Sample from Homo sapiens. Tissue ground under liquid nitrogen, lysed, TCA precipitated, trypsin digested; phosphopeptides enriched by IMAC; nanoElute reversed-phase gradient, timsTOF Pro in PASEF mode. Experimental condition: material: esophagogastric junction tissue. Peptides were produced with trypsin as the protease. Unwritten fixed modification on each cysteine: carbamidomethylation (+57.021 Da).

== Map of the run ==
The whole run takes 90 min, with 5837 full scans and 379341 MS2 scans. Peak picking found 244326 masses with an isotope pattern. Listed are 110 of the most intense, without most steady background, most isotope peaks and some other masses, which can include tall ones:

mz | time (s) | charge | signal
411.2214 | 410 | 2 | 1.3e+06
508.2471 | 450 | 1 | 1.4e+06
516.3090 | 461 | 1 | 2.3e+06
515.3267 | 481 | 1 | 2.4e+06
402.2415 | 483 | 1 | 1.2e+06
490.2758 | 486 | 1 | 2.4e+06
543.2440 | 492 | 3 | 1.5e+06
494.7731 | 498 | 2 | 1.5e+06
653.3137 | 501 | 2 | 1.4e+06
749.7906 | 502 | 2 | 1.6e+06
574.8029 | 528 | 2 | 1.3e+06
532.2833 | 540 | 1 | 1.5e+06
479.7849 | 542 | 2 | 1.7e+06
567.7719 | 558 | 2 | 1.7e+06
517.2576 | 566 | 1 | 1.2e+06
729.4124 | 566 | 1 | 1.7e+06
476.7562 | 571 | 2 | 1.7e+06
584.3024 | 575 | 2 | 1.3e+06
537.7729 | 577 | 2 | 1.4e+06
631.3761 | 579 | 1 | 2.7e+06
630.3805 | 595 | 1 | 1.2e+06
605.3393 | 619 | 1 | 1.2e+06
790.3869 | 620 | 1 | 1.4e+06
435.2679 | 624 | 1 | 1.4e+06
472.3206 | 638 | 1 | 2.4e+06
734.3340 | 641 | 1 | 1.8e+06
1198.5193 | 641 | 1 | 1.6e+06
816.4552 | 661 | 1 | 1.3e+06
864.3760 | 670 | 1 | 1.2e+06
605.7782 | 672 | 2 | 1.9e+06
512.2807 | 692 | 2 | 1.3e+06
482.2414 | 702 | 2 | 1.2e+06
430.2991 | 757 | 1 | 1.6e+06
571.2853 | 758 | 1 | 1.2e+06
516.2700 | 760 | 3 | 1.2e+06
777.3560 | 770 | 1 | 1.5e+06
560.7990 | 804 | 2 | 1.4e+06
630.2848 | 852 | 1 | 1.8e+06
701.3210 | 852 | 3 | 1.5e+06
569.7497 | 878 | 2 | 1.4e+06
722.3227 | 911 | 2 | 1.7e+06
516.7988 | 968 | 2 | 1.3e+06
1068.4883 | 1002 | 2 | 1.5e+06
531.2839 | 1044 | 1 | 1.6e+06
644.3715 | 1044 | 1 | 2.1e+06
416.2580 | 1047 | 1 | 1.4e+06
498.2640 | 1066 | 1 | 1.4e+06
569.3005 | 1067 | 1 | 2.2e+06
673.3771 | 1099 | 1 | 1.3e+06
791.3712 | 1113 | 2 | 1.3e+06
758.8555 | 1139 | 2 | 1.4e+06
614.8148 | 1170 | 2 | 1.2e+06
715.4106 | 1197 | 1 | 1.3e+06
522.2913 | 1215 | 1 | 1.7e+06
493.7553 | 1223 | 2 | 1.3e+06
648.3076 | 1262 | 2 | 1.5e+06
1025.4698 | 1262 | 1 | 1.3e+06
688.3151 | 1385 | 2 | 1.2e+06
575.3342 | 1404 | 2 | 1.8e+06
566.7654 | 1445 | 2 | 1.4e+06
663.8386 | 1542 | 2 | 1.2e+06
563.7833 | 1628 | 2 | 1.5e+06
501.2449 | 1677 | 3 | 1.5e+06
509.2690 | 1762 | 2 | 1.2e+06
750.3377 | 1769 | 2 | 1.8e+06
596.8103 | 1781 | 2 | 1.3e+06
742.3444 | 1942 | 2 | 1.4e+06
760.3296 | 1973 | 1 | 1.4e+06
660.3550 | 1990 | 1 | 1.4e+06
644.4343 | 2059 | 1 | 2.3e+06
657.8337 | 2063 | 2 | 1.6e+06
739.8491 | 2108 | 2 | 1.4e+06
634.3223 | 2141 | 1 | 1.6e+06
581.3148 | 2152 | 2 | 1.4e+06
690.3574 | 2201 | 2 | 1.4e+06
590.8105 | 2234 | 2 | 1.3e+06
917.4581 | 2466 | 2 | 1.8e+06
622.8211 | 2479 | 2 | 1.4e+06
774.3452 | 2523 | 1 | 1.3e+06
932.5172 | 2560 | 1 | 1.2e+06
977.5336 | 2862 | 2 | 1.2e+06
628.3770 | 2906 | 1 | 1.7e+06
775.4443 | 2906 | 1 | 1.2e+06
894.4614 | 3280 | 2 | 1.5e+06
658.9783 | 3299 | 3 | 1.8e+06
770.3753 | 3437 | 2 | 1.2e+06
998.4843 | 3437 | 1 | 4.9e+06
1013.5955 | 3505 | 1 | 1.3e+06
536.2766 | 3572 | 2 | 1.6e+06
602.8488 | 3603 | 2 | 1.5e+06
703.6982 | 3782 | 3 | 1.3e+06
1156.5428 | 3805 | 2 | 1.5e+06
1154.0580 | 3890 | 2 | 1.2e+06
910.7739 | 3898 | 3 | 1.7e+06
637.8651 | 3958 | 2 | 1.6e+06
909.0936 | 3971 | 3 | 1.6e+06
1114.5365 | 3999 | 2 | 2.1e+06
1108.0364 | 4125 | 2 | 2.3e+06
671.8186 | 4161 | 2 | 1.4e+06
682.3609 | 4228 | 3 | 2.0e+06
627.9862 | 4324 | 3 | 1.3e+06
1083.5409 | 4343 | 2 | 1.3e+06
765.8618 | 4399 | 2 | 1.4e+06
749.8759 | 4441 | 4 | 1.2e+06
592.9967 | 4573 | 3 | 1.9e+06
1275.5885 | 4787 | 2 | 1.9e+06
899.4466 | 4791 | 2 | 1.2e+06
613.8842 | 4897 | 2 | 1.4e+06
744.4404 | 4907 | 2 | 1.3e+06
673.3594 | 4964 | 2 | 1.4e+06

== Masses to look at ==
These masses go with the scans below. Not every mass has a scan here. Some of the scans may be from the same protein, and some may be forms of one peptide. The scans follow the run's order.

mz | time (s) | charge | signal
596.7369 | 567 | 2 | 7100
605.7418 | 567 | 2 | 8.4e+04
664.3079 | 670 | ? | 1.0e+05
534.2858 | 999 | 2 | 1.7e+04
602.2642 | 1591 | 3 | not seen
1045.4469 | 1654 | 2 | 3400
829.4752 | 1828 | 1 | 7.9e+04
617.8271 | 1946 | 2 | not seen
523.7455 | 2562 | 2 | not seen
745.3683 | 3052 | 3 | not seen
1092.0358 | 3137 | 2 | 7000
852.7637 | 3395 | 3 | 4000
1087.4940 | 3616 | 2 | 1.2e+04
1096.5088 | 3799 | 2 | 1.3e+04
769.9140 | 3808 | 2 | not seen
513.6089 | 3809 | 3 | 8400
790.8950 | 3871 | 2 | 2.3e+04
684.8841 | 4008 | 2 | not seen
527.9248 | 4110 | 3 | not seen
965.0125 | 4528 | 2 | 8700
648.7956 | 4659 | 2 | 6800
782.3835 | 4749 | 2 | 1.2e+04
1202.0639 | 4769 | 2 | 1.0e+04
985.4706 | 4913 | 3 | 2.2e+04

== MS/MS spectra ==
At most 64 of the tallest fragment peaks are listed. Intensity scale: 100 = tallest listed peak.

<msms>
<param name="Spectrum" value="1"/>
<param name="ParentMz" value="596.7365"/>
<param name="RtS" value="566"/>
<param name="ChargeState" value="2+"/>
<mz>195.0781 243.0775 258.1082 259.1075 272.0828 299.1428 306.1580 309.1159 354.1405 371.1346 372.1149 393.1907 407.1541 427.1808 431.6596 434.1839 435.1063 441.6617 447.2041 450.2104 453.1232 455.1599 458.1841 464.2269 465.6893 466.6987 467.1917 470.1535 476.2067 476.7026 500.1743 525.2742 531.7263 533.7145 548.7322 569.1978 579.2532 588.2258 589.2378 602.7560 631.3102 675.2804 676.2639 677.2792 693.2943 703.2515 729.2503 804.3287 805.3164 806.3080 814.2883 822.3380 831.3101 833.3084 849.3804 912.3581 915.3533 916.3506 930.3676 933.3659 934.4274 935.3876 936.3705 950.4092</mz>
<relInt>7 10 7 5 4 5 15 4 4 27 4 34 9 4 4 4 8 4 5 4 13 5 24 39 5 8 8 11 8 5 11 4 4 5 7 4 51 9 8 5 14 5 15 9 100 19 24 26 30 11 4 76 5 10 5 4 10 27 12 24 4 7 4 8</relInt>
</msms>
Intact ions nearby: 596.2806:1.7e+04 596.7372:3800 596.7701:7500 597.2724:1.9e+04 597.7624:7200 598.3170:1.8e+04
Assignments: 306.1580 = y2; 393.1907 = y3; 464.2269 = y4; 579.2532 = y5; 693.2943 = y6; 822.3380 = y7; 243.0775 = b2; 371.1346 = b3; 500.1743 = b4; 729.2503 = b6; 447.2041 = y4-NH3; 675.2804 = y6-H2O; 676.2639 = y6-NH3; 804.3287 = y7-H2O; 805.3164 = y7-NH3; 933.3659 = y8-NH3; 466.6987 = y8-H2O 2+; 467.1917 = y8-NH3 2+; 588.2258 = p-NH3 2+; 258.1082 = int. QE
Leading candidate: [Glu->pyro-Glu]-EMQENDASMR (medium)

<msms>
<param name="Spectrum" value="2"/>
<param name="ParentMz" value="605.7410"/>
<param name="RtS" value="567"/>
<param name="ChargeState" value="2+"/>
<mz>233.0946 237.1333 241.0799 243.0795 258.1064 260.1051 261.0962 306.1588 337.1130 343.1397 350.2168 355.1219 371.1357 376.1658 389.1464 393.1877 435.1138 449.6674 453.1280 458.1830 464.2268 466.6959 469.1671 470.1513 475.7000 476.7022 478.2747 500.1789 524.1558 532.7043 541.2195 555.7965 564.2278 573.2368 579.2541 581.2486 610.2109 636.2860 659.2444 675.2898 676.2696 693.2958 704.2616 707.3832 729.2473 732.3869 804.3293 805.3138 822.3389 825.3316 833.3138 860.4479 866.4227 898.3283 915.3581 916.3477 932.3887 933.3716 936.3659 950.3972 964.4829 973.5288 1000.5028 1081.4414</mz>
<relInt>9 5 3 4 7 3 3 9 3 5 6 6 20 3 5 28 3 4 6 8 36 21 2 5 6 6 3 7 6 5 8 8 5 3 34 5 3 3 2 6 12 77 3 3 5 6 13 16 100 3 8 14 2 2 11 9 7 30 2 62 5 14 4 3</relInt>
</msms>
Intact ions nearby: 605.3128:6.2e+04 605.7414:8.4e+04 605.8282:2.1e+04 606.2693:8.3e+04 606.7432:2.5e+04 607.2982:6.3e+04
Assignments: 306.1588 = y2; 393.1877 = y3; 464.2268 = y4; 579.2541 = y5; 693.2958 = y6; 822.3389 = y7; 950.3972 = y8; 475.7000 = y8 2+; 1081.4414 = y9; 541.2195 = y9 2+; 389.1464 = b3; 376.1658 = y3-NH3; 675.2898 = y6-H2O; 676.2696 = y6-NH3; 804.3293 = y7-H2O; 805.3138 = y7-NH3; 932.3887 = y8-H2O; 933.3716 = y8-NH3; 466.6959 = y8-H2O 2+; 532.7043 = y9-NH3 2+; 243.0795 = b2-H2O; 371.1357 = b3-H2O; 500.1789 = b4-H2O; 729.2473 = b6-H2O; 233.0946 = a2; 258.1064 = int. QE; 260.1051 = int. MQ
Leading candidate: EMQENDASMR (high)
Apparently also in the isolation window: VHLQTQQEVK, 2+, precursor 605.33. Ions: 237.1333 = b2; 350.2168 = b3; 478.2747 = b4; 707.3832 = b6; 732.3869 = y6; 860.4479 = y7; 964.4829 = b8; 973.5288 = y8

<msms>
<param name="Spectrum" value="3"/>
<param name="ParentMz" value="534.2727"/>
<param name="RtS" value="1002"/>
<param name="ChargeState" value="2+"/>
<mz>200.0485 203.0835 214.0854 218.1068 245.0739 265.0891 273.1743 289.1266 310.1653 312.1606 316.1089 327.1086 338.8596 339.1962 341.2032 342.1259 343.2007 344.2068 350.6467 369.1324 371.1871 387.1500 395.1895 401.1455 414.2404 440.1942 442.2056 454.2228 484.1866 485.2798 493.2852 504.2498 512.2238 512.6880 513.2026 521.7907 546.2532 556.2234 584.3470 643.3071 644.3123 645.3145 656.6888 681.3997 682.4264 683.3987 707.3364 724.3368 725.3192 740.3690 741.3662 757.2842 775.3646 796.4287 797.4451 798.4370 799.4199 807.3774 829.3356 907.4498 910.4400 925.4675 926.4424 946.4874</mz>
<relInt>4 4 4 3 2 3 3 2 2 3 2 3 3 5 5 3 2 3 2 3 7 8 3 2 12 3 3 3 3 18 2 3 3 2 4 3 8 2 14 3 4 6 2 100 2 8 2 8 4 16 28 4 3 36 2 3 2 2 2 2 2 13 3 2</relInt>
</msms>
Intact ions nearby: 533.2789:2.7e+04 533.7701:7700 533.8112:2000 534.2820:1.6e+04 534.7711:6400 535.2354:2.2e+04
Assignments: 414.2404 = y4; 485.2798 = y5; 584.3470 = y6; 681.3997 = y7; 341.2032 = y7 2+; 796.4287 = y8; 925.4675 = y9; 387.1500 = b4; 907.4498 = y9-H2O; 707.3364 = b8-H2O; 245.0739 = int. ED; 342.1259 = int. EDP
Leading candidate: AAEDPVAAAPR (high)

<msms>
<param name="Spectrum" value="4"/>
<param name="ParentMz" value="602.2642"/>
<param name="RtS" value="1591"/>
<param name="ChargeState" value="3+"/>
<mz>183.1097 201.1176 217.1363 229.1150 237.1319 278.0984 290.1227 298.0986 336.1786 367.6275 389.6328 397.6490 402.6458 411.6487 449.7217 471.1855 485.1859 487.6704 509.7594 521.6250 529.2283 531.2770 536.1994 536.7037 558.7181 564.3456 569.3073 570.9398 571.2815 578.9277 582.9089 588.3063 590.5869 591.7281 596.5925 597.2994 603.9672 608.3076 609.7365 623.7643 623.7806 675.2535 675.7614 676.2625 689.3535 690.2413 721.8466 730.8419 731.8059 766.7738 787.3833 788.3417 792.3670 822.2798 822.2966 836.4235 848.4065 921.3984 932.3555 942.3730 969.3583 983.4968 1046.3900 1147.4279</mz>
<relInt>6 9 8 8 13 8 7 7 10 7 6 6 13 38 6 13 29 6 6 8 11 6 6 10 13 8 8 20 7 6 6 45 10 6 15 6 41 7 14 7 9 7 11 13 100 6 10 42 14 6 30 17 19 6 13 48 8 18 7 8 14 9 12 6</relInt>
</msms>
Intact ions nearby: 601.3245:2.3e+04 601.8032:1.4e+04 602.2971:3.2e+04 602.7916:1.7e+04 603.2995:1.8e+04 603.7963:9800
Assignments: 588.3063 = y6; 689.3535 = y7; 836.4235 = y8; 983.4968 = y9; 298.0986 = b2; 822.2966 = b7; 411.6487 = b7 2+; 969.3583 = b8; 485.1859 = b8 2+; 558.7181 = b9 2+; 571.2815 = y6-NH3; 336.1786 = y7-H2O 2+; 690.2413 = b6-H2O; 402.6458 = b7-H2O 2+; 596.5925 = p-NH3 3+
Leading candidate: HCHDGTNFFTGEAGVR (fairly high)

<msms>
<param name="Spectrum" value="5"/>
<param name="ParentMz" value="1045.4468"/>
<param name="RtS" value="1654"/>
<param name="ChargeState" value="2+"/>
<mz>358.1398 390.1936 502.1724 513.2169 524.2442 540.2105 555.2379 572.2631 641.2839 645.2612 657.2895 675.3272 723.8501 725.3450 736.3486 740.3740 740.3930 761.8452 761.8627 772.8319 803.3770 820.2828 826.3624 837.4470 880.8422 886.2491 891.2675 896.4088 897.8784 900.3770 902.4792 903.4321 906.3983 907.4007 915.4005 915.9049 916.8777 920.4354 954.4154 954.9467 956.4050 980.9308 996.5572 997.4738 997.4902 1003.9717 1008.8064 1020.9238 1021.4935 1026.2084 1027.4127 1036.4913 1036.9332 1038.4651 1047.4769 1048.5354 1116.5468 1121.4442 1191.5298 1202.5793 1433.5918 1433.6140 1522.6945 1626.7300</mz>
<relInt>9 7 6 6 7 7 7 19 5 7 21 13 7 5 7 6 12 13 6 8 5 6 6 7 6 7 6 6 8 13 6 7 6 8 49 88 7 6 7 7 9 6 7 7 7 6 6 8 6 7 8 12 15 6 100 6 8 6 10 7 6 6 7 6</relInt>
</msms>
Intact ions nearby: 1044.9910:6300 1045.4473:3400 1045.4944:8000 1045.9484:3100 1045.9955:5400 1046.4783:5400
Assignments: 390.1936 = y3; 675.3272 = y6; 803.3770 = y7; 1433.5918 = y12; 915.4005 = y16 2+; 980.9308 = y17 2+; 358.1398 = b3; 657.2895 = b6; 900.3770 = b8; 906.3983 = y16-H2O 2+; 540.2105 = b5-H2O; 1036.9332 = p-NH3 2+; 502.1724 = int. NEEE; 915.9049 = y16 2+ M+1
Leading candidate: EMPAEVNEEEEQADVNEK (fairly high)

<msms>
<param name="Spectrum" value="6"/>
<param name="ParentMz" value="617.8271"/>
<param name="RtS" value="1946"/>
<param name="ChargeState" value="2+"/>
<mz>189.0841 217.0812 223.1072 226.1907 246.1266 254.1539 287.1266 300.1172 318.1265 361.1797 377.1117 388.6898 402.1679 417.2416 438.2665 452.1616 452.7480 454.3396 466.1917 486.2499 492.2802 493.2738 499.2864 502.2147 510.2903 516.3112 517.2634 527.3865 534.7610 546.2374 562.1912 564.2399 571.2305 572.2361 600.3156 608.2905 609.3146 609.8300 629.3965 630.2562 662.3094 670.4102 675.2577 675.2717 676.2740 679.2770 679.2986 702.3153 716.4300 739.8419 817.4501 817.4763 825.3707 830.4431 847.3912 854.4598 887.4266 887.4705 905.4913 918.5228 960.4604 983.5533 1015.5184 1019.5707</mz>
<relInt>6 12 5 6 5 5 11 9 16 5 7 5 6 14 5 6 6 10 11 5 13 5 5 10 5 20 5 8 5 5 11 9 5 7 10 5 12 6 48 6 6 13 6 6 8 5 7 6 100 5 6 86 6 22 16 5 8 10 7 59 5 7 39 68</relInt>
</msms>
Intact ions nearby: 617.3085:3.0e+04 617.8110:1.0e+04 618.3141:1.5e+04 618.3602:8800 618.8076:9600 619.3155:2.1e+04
Assignments: none made
Leading candidate: unassigned

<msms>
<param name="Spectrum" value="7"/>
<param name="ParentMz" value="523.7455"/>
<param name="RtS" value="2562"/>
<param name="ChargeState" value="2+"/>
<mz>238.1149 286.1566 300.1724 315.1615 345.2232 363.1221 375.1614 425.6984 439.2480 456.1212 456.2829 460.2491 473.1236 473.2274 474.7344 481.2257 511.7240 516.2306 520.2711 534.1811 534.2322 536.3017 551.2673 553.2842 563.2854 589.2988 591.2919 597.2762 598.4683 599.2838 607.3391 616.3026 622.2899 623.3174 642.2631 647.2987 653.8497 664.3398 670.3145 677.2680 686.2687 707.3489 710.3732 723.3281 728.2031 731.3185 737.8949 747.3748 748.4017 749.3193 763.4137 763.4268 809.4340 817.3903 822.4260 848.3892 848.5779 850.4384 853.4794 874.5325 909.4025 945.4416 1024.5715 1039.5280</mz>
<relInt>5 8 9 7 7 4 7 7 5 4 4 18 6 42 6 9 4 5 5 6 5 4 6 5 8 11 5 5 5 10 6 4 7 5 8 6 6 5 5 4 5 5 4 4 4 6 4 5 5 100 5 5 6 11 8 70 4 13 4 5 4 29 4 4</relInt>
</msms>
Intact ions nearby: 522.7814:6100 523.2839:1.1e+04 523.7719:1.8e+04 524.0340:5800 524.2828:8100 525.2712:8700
Assignments: 345.2232 = y3; 460.2491 = y4; 589.2988 = y5; 749.3193 = y6; 375.1614 = y6 2+; 848.3892 = y7; 945.4416 = y8; 473.2274 = y8 2+; 731.3185 = y6-H2O
Leading candidate: TPVCEDIGR (high)

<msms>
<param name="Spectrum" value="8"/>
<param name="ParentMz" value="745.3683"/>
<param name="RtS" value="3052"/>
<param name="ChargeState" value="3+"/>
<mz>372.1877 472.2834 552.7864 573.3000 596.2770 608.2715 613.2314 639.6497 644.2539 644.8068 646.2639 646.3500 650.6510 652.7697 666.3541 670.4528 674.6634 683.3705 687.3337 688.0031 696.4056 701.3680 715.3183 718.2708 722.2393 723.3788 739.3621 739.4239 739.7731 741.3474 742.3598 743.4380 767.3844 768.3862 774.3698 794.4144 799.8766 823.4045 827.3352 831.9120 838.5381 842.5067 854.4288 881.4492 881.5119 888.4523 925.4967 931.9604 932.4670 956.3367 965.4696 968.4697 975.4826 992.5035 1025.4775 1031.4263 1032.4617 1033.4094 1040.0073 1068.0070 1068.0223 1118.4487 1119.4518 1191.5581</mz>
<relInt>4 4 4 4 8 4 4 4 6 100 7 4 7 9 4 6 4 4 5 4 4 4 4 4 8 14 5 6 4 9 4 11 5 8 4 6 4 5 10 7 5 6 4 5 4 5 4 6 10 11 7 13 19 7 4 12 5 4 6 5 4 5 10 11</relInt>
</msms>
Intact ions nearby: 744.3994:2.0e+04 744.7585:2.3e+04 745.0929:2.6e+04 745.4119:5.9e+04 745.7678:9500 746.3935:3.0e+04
Assignments: 741.3474 = y7; 854.4288 = y8; 552.7864 = y10 2+; 767.3844 = y14 2+; 831.9120 = y15 2+; 888.4523 = y16 2+; 931.9604 = y17 2+; 975.4826 = y18 2+; 1068.0223 = y21 2+; 372.1877 = b5; 701.3680 = y13-H2O 2+; 823.4045 = y15-NH3 2+; 739.3621 = p-H2O 3+; 932.4670 = y17 2+ M+1
Leading candidate: VGGASSLENTVDLHISNSHPLS (fairly high)

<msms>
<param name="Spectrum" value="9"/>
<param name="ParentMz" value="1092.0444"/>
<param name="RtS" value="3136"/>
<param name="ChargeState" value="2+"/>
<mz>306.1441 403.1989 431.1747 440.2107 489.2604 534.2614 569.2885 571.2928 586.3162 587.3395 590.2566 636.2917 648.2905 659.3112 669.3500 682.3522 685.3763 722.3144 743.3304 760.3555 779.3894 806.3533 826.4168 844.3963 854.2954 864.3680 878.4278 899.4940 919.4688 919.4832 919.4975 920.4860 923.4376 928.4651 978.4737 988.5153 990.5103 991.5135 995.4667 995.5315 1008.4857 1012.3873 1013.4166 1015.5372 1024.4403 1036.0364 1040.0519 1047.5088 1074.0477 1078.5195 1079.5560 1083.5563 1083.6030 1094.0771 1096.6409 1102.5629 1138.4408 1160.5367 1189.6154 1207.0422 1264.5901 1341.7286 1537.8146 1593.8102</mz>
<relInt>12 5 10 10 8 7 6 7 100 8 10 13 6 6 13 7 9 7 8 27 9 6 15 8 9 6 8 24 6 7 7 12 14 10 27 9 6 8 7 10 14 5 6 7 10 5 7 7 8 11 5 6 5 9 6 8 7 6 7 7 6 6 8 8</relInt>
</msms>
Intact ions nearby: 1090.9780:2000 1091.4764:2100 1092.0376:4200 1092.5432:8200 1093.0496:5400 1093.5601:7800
Assignments: 489.2604 = y4; 586.3162 = y5; 685.3763 = y6; 919.4832 = y8; 990.5103 = y9; 1189.6154 = y11; 1593.8102 = y15; 978.4737 = y18 2+; 590.2566 = b6; 760.3555 = b8; 923.4376 = b9; 1264.5901 = b13; 569.2885 = y5-NH3; 1047.5088 = y20-H2O 2+; 306.1441 = int. YAA; 440.2107 = int. PNVE
Leading candidate: AVGTCTGIYAAQAYAVPNVEK (high)

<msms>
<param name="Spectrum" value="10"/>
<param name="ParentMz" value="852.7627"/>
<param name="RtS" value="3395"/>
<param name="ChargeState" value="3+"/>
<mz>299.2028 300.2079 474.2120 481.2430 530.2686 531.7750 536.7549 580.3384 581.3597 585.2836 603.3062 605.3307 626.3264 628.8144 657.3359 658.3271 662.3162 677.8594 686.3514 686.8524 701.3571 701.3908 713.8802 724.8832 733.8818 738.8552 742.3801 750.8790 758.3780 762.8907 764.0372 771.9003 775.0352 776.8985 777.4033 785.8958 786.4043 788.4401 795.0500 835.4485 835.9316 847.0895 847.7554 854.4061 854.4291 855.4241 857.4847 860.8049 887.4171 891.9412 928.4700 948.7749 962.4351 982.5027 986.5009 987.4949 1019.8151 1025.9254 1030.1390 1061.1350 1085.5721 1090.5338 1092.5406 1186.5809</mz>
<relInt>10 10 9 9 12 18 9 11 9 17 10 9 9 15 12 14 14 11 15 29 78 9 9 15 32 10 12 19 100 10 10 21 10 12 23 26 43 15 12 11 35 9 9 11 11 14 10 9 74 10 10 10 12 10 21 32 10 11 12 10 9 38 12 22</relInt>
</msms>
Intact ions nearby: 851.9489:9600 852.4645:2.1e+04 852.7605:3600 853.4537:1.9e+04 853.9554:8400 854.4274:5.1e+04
Assignments: 701.3571 = y6; 758.3780 = y7; 887.4171 = y8; 986.5009 = y9; 628.8144 = y12 2+; 733.8818 = y14 2+; 657.3359 = b6; 1090.5338 = b10; 686.3514 = b13 2+; 785.8958 = b15 2+; 835.4485 = b16 2+; 928.4700 = b18 2+; 724.8832 = y14-H2O 2+; 786.4043 = b7-H2O; 536.7549 = b10-H2O 2+; 585.2836 = b11-H2O 2+; 776.8985 = b15-H2O 2+; 847.0895 = p-NH3 3+
Leading candidate: YLHATAFQGTPLAQAVEGPSENVR (fairly high)

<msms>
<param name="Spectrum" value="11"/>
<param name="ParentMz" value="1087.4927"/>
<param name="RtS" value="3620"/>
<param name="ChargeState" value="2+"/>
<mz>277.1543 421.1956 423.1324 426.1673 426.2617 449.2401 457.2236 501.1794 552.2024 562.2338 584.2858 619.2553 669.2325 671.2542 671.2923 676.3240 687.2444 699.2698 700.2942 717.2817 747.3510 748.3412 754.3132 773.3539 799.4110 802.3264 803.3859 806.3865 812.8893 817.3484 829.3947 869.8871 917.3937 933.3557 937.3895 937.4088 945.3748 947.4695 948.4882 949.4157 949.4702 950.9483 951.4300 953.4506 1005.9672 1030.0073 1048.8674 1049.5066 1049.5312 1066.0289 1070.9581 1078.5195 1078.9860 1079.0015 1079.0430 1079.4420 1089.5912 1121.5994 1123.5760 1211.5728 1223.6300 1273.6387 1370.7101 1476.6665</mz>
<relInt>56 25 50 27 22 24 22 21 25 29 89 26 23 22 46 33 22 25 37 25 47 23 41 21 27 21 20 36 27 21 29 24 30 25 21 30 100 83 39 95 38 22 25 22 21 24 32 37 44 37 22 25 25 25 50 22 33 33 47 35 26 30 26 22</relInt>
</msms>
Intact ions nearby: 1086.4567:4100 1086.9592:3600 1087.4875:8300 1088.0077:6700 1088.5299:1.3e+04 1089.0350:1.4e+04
Assignments: 584.2858 = y5; 747.3510 = y6; 947.4695 = y8; 1211.5728 = y10; 949.4157 = y15 2+; 1005.9672 = y16 2+; 277.1543 = b2; 552.2024 = b4; 699.2698 = b5; 803.3859 = y13-NH3 2+; 945.3748 = b7-H2O; 1078.9860 = p-NH3 2+; 423.1324 = int. CDF
Leading candidate: YLCDFTYYTSLYQSHGR (high)

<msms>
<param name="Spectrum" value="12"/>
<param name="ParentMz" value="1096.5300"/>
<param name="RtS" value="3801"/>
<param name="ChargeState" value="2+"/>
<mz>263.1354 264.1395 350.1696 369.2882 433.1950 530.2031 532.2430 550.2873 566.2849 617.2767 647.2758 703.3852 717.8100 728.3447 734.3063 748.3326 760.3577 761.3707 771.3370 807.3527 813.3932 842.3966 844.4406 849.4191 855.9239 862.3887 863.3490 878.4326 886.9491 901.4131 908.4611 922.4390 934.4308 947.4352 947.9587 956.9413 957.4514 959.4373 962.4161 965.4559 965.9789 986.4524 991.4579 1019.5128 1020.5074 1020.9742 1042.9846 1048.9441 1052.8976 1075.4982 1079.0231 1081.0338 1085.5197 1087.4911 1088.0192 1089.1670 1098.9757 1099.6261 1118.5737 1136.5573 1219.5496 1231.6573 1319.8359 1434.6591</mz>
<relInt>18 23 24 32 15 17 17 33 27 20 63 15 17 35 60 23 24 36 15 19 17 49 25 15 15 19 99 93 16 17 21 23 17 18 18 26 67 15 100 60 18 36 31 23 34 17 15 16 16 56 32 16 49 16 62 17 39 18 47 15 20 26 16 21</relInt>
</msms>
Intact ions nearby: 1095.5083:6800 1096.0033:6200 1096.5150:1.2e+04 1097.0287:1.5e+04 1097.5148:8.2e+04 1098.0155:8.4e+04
Assignments: 263.1354 = y2; 350.1696 = y3; 550.2873 = y5; 922.4390 = y9; 728.3447 = b6; 842.3966 = b7; 986.4524 = b9; 1085.5197 = b10; 878.4326 = b17 2+; 965.4559 = b19 2+; 956.9413 = b19-NH3 2+; 1088.0192 = p-NH3 2+
Leading candidate: RVEDEVNSGVGQDGSLLSSPF (fairly high)

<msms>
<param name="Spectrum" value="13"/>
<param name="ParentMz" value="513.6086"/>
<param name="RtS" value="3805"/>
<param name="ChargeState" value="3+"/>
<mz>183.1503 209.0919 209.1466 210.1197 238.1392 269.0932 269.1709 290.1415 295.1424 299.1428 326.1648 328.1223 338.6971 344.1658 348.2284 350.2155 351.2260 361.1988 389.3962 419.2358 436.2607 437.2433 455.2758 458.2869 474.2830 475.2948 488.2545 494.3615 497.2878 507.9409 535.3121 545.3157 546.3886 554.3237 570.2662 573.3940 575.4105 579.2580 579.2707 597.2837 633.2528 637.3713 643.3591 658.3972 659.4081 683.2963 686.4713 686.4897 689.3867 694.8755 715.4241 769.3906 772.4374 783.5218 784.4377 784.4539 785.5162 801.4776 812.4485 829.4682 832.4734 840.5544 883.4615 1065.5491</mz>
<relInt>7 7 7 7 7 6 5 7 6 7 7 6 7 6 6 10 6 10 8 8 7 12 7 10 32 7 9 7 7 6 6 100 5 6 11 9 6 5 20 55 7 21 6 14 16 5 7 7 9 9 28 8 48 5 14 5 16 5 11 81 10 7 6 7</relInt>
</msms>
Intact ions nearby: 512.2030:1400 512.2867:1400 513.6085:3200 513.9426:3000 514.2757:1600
Assignments: 361.1988 = y2; 474.2830 = y3; 545.3157 = y4; 658.3972 = y5; 715.4241 = y6; 772.4374 = y7; 829.4682 = y8; 350.2155 = b3; 437.2433 = b4; 597.2837 = b5; 299.1428 = b5 2+; 1065.5491 = b11; 344.1658 = y2-NH3; 812.4485 = y8-NH3; 419.2358 = b4-H2O; 210.1197 = b4-H2O 2+; 579.2707 = b5-H2O; 290.1415 = b5-H2O 2+; 507.9409 = p-NH3 3+
Leading candidate: HVLSCLGGGLALWR (high)

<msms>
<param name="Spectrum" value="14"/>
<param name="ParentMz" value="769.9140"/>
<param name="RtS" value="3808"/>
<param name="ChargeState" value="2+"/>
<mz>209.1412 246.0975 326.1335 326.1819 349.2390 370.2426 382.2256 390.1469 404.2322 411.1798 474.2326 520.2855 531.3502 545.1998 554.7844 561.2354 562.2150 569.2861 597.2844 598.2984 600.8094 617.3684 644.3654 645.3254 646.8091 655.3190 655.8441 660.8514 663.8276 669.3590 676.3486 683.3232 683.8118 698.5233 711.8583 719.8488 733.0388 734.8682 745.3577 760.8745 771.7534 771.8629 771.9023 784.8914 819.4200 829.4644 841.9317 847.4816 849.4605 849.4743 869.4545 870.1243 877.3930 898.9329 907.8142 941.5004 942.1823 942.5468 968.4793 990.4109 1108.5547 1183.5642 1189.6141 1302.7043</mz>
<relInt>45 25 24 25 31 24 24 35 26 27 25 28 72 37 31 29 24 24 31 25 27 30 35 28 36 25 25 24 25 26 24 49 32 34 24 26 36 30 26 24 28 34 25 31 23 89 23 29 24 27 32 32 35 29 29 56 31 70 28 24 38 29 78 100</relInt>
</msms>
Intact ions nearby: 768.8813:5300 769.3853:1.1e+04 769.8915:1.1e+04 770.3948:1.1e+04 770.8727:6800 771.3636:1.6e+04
Assignments: 829.4644 = y8; 942.5468 = y9; 1189.6141 = y11; 1302.7043 = y12; 597.2844 = b5; 209.1412 = a2; 569.2861 = a5
Leading candidate: HVLSCLGGGLALWR (fairly high)

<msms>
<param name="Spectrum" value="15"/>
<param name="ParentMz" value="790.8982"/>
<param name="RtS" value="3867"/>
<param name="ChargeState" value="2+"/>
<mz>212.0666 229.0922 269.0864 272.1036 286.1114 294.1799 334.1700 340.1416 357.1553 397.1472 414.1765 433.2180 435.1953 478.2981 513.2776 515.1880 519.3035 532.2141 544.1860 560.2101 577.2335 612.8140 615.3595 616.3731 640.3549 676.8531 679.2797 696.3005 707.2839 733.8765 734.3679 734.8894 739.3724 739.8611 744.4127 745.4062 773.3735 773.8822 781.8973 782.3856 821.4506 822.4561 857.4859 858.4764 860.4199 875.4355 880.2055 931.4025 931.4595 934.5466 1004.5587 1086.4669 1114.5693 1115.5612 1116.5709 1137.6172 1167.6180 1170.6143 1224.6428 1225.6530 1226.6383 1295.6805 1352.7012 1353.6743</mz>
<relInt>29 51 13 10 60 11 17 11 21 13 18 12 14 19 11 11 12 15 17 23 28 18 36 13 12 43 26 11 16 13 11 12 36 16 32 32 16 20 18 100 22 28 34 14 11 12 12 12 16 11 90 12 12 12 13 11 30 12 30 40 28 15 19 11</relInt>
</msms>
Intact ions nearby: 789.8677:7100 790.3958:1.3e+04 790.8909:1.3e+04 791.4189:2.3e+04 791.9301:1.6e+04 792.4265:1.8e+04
Assignments: 294.1799 = y2; 478.2981 = y4; 615.3595 = y5; 744.4127 = y6; 857.4859 = y7; 1004.5587 = y8; 1167.6180 = y9; 1224.6428 = y10; 612.8140 = y10 2+; 1295.6805 = y11; 1352.7012 = y12; 676.8531 = y12 2+; 733.8765 = y13 2+; 229.0922 = b2; 286.1114 = b3; 357.1553 = b4; 414.1765 = b5; 577.2335 = b6; 212.0666 = b2-NH3; 269.0864 = b3-NH3; 397.1472 = b5-NH3; 560.2101 = b6-NH3; 707.2839 = b7-NH3; 1086.4669 = b10-NH3; 781.8973 = p-H2O 2+; 782.3856 = p-NH3 2+; 1225.6530 = y10 M+1
Leading candidate: NNGAGYFLEHLAFK (high)

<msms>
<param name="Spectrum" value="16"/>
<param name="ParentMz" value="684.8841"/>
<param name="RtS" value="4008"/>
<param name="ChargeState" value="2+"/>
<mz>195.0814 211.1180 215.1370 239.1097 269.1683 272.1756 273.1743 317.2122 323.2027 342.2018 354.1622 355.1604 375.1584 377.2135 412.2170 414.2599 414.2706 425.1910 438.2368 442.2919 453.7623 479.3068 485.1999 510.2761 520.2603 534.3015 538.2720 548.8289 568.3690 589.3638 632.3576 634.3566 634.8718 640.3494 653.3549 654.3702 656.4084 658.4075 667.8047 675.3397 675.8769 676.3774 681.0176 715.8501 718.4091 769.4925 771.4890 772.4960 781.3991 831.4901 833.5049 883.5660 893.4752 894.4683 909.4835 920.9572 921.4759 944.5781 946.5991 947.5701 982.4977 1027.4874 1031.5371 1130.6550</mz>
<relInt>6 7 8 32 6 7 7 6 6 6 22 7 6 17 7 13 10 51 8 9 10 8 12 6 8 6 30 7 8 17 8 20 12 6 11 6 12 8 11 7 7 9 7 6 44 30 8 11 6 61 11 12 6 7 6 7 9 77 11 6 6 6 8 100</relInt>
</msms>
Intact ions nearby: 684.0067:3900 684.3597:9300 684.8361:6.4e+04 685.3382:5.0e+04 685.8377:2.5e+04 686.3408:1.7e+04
Assignments: 377.2135 = y3; 589.3638 = y5; 718.4091 = y6; 831.4901 = y7; 944.5781 = y8; 1130.6550 = y9; 634.3566 = y10 2+; 239.1097 = b2; 425.1910 = b3; 538.2720 = b4; 893.4752 = b7; 520.2603 = b4-H2O; 438.2368 = b7-H2O 2+; 211.1180 = a2; 510.2761 = a4; 675.8769 = p-H2O 2+; 676.3774 = p-NH3 2+; 342.2018 = int. ELV
Leading candidate: THWLLELVTTR (high)

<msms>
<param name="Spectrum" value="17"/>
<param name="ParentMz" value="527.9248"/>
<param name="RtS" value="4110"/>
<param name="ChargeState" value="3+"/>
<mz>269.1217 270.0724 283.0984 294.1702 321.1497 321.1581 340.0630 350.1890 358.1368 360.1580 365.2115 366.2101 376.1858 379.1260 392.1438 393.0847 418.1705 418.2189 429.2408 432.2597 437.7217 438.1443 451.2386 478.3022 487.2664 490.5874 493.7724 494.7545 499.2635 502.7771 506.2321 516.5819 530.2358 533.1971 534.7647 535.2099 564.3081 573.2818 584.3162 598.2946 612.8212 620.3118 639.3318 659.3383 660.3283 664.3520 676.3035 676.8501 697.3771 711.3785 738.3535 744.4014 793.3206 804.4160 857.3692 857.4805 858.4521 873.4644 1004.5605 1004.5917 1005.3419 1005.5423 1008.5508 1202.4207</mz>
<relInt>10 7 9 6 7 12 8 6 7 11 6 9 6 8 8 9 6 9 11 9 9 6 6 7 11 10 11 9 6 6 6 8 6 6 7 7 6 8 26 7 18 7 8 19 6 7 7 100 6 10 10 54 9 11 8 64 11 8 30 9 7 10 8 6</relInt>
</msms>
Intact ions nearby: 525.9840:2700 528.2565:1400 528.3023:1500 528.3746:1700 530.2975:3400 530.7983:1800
Against scan 15, the neutral mass is about 0.97 Da heavier. The peaks in common include scan 15's y4, y6, y7, y8, y10 2+ and y12 2+.
Assignments: 365.2115 = y3; 478.3022 = y4; 744.4014 = y6; 857.4805 = y7; 429.2408 = y7 2+; 1004.5605 = y8; 502.7771 = y8 2+; 584.3162 = y9 2+; 612.8212 = y10 2+; 676.8501 = y12 2+; 358.1368 = b4; 493.7724 = y8-H2O 2+; 639.3318 = y11-H2O 2+; 270.0724 = b3-NH3
Leading candidate: NN[Deamidated]GAGYFLEHLAFK (fairly high); N[Deamidated]NGAGYFLEHLAFK (very low)
The site of the modification is ambiguous.

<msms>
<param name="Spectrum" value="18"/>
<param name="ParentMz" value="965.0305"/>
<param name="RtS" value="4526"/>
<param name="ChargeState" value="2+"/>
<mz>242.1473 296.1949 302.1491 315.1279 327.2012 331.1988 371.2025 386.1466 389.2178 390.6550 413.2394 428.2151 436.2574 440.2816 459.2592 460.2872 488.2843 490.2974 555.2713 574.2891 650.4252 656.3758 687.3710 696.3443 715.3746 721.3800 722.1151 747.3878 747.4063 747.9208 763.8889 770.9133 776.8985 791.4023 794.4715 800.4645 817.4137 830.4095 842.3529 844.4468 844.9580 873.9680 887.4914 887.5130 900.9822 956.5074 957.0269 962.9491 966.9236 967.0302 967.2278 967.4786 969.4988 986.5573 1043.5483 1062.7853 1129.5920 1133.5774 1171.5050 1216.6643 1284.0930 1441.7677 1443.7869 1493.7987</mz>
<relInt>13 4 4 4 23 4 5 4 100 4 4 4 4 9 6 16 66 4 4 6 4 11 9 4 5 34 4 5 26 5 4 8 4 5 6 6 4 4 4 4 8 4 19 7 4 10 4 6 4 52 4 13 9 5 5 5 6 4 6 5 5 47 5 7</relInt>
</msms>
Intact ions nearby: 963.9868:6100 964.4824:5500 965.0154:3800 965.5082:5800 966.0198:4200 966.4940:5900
Assignments: 459.2592 = y4; 574.2891 = y5; 687.3710 = y6; 800.4645 = y7; 887.4914 = y8; 986.5573 = y9; 1441.7677 = y13; 721.3800 = y13 2+; 770.9133 = y14 2+; 844.4468 = y15 2+; 242.1473 = b2; 389.2178 = b3; 488.2843 = b4; 1129.5920 = b10; 371.2025 = b3-H2O; 460.2872 = a4; 956.5074 = p-NH3 2+; 555.2713 = int. PETQV
Leading candidate: LQFVPETQVSLLDNGLR (high)

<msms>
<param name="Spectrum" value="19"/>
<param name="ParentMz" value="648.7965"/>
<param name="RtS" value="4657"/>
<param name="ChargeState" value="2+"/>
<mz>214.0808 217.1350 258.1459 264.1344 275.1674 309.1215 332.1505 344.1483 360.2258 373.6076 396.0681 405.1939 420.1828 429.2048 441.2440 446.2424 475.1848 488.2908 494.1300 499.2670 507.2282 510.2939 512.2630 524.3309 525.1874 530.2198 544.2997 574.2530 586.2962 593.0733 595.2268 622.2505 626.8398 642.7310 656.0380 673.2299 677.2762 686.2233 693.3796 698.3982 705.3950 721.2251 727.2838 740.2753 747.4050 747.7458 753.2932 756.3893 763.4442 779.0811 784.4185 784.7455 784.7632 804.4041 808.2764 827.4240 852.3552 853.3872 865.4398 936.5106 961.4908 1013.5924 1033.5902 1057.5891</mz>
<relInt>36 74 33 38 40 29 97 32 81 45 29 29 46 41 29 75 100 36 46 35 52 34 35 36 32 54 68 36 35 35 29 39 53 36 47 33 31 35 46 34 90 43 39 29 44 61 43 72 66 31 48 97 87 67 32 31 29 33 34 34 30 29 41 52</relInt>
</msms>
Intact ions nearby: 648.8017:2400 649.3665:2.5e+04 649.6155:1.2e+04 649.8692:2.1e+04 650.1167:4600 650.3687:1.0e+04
Assignments: 332.1505 = y3; 544.2997 = y5; 344.1483 = b3; 475.1848 = b4; 753.2932 = b6; 852.3552 = b7
Leading candidate: IDDMMFVLQGQ (low)

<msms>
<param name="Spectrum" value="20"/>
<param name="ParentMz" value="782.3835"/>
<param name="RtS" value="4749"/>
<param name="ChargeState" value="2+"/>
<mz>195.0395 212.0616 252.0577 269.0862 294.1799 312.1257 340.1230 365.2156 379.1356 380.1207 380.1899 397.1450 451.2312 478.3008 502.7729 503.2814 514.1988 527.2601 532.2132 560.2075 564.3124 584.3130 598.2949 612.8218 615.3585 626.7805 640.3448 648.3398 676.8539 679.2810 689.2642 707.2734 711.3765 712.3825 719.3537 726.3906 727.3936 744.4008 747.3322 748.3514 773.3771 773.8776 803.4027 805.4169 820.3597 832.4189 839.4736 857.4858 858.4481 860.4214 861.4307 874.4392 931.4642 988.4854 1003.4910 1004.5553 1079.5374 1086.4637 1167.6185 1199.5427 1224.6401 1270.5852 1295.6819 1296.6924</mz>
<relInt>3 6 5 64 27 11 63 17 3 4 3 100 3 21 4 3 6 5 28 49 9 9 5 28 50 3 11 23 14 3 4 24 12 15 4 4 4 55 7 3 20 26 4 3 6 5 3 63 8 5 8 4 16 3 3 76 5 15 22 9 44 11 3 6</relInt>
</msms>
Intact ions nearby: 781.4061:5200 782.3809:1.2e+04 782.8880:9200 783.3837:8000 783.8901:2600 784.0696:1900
Assignments: 294.1799 = y2; 365.2156 = y3; 478.3008 = y4; 615.3585 = y5; 744.4008 = y6; 857.4858 = y7; 1004.5553 = y8; 502.7729 = y8 2+; 1167.6185 = y9; 584.3130 = y9 2+; 1224.6401 = y10; 612.8218 = y10 2+; 1295.6819 = y11; 648.3398 = y11 2+; 676.8539 = y12 2+; 269.0862 = b3; 340.1230 = b4; 397.1450 = b5; 560.2075 = b6; 707.2734 = b7; 820.3597 = b8; 1086.4637 = b10; 1199.5427 = b11; 1270.5852 = b12; 726.3906 = y6-H2O; 839.4736 = y7-H2O; 195.0395 = b2-NH3; 252.0577 = b3-NH3; 379.1356 = b5-H2O; 380.1207 = b5-NH3; 689.2642 = b7-H2O; 626.7805 = b12-H2O 2+; 532.2132 = a6; 679.2810 = a7; 773.3771 = p-H2O 2+; 773.8776 = p-NH3 2+; 380.1899 = int. LEH; 451.2312 = int. EHLA; 527.2601 = int. FLEH
Leading candidate: N[Ammonia-loss]NGAGYFLEHLAFK (very low); NN[Ammonia-loss]GAGYFLEHLAFK (very low)
The site of the modification is ambiguous.

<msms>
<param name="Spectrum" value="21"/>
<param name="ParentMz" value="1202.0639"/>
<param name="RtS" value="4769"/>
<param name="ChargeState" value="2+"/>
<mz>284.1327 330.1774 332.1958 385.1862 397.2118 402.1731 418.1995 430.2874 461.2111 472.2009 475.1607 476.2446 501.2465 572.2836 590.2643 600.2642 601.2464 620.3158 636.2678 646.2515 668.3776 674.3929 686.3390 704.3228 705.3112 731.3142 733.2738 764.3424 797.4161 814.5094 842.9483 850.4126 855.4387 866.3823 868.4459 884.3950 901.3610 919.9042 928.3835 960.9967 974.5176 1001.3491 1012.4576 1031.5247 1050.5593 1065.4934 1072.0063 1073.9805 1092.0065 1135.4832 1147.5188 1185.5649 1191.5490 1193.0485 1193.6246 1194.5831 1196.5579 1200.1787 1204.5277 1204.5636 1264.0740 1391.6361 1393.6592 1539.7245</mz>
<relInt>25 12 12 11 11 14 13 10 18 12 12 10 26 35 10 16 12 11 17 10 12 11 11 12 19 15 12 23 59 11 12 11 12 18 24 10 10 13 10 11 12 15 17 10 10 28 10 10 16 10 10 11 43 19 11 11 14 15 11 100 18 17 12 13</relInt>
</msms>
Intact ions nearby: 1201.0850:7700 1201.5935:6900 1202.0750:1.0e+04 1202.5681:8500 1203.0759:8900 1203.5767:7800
Assignments: 284.1327 = y3; 397.2118 = y4; 668.3776 = y7; 797.4161 = y8; 868.4459 = y9; 1031.5247 = y10; 1191.5490 = y11; 1391.6361 = y13; 1065.4934 = y19 2+; 402.1731 = b3; 764.3424 = b6; 1012.4576 = b8; 1194.5831 = b10-H2O; 1193.0485 = p-H2O 2+
Leading candidate: LCQSFQTFSICYAETGLLGAH (high)

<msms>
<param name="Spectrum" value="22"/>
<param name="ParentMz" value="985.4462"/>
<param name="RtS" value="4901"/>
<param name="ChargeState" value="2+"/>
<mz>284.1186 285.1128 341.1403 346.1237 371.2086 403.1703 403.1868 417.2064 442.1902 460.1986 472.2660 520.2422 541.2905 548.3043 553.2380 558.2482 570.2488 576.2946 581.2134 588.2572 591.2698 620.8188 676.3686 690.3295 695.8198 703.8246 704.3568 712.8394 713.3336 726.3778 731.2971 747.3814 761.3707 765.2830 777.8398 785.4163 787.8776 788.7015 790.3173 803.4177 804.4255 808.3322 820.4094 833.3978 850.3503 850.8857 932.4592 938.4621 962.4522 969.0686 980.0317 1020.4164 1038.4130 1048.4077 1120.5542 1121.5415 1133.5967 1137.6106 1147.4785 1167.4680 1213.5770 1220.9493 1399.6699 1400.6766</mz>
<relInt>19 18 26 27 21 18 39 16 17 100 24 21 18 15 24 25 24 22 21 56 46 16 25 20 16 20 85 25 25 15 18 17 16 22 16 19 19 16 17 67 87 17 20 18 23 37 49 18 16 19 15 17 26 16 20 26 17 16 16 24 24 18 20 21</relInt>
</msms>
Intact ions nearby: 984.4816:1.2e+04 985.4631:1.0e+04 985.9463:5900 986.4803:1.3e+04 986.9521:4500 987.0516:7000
Assignments: 403.1868 = y4; 460.1986 = y5; 588.2572 = y6; 850.3503 = y8; 1038.4130 = y10; 1167.4680 = y11; 591.2698 = b5; 704.3568 = b6; 803.4177 = b7; 932.4592 = b8; 442.1902 = y5-H2O; 570.2488 = y6-H2O; 1020.4164 = y10-H2O; 785.4163 = b7-H2O
Leading candidate: AYLQDLVEGMDFQGPGE[Methyl]S (very low)

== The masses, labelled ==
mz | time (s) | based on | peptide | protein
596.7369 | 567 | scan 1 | [Glu->pyro-Glu]-EMQENDASMR (uncertain) | UQCRC1, if the peptide is right
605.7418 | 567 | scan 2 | EMQENDASMR | UQCRC1
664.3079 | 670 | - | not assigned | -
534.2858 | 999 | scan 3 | AAEDPVAAAPR | IDUA
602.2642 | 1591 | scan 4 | HCHDGTNFFTGEAGVR | IDUA
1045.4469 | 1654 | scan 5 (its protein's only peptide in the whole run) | EMPAEVNEEEEQADVNEK | SHROOM3 (rests on one peptide)
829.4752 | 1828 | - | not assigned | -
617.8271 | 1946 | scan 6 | not assigned | -
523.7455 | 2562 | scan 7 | TPVCEDIGR | UQCRC1
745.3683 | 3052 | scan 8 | VGGASSLENTVDLHISNSHPLS | IRF3
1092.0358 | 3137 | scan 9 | AVGTCTGIYAAQAYAVPNVEK | SLC35A4
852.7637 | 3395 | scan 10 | YLHATAFQGTPLAQAVEGPSENVR | UQCRC1
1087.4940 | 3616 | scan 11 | YLCDFTYYTSLYQSHGR | PGPEP1
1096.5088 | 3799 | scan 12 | RVEDEVNSGVGQDGSLLSSPF | SLC35A4
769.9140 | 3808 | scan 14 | HVLSCLGGGLALWR | IRF3
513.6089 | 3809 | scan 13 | HVLSCLGGGLALWR | IRF3
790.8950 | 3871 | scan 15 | NNGAGYFLEHLAFK | UQCRC1
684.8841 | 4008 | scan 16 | THWLLELVTTR | IDUA
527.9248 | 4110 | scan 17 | NN[Deamidated]GAGYFLEHLAFK (site uncertain) | UQCRC1
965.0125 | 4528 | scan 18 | LQFVPETQVSLLDNGLR | UQCRC1
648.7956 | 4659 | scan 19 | IDDMMFVLQGQ (uncertain) | UQCRC1, if the peptide is right
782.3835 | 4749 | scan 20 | N[Ammonia-loss]NGAGYFLEHLAFK (only a guess) | UQCRC1, if the peptide is right
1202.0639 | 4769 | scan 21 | LCQSFQTFSICYAETGLLGAH | UQCRC1
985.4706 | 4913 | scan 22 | AYLQDLVEGMDFQGPGE[Methyl]S (only a guess) | IRF3, if the peptide is right

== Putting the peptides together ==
- Scans 2, 7, 10, 15, 17, 18 and 21: 6 peptides of Cytochrome b-c1 complex subunit 1, mitochondrial (UQCRC1, P31930). These scans cover residues 42-58, 86-99, 171-180, 186-209, 337-357 and 407-415 of its 480 residues. Scans 1, 19 and 20 may belong here too.
- Scans 3, 4 and 16: 3 peptides of Alpha-L-iduronidase (IDUA, P35475). These scans cover residues 90-100, 240-255 and 506-516 of its 653 residues.
- Scans 8, 13 and 14: 2 peptides of Interferon regulatory factor 3 (IRF3, Q14653). These scans cover residues 263-276 and 381-402 of its 427 residues. Scan 22 may belong here too.
- Scans 9 and 12: 2 peptides of SLC35A4 upstream open reading frame protein (SLC35A4, L0R6Q1). These scans cover residues 27-47 and 69-89 of its 103 residues.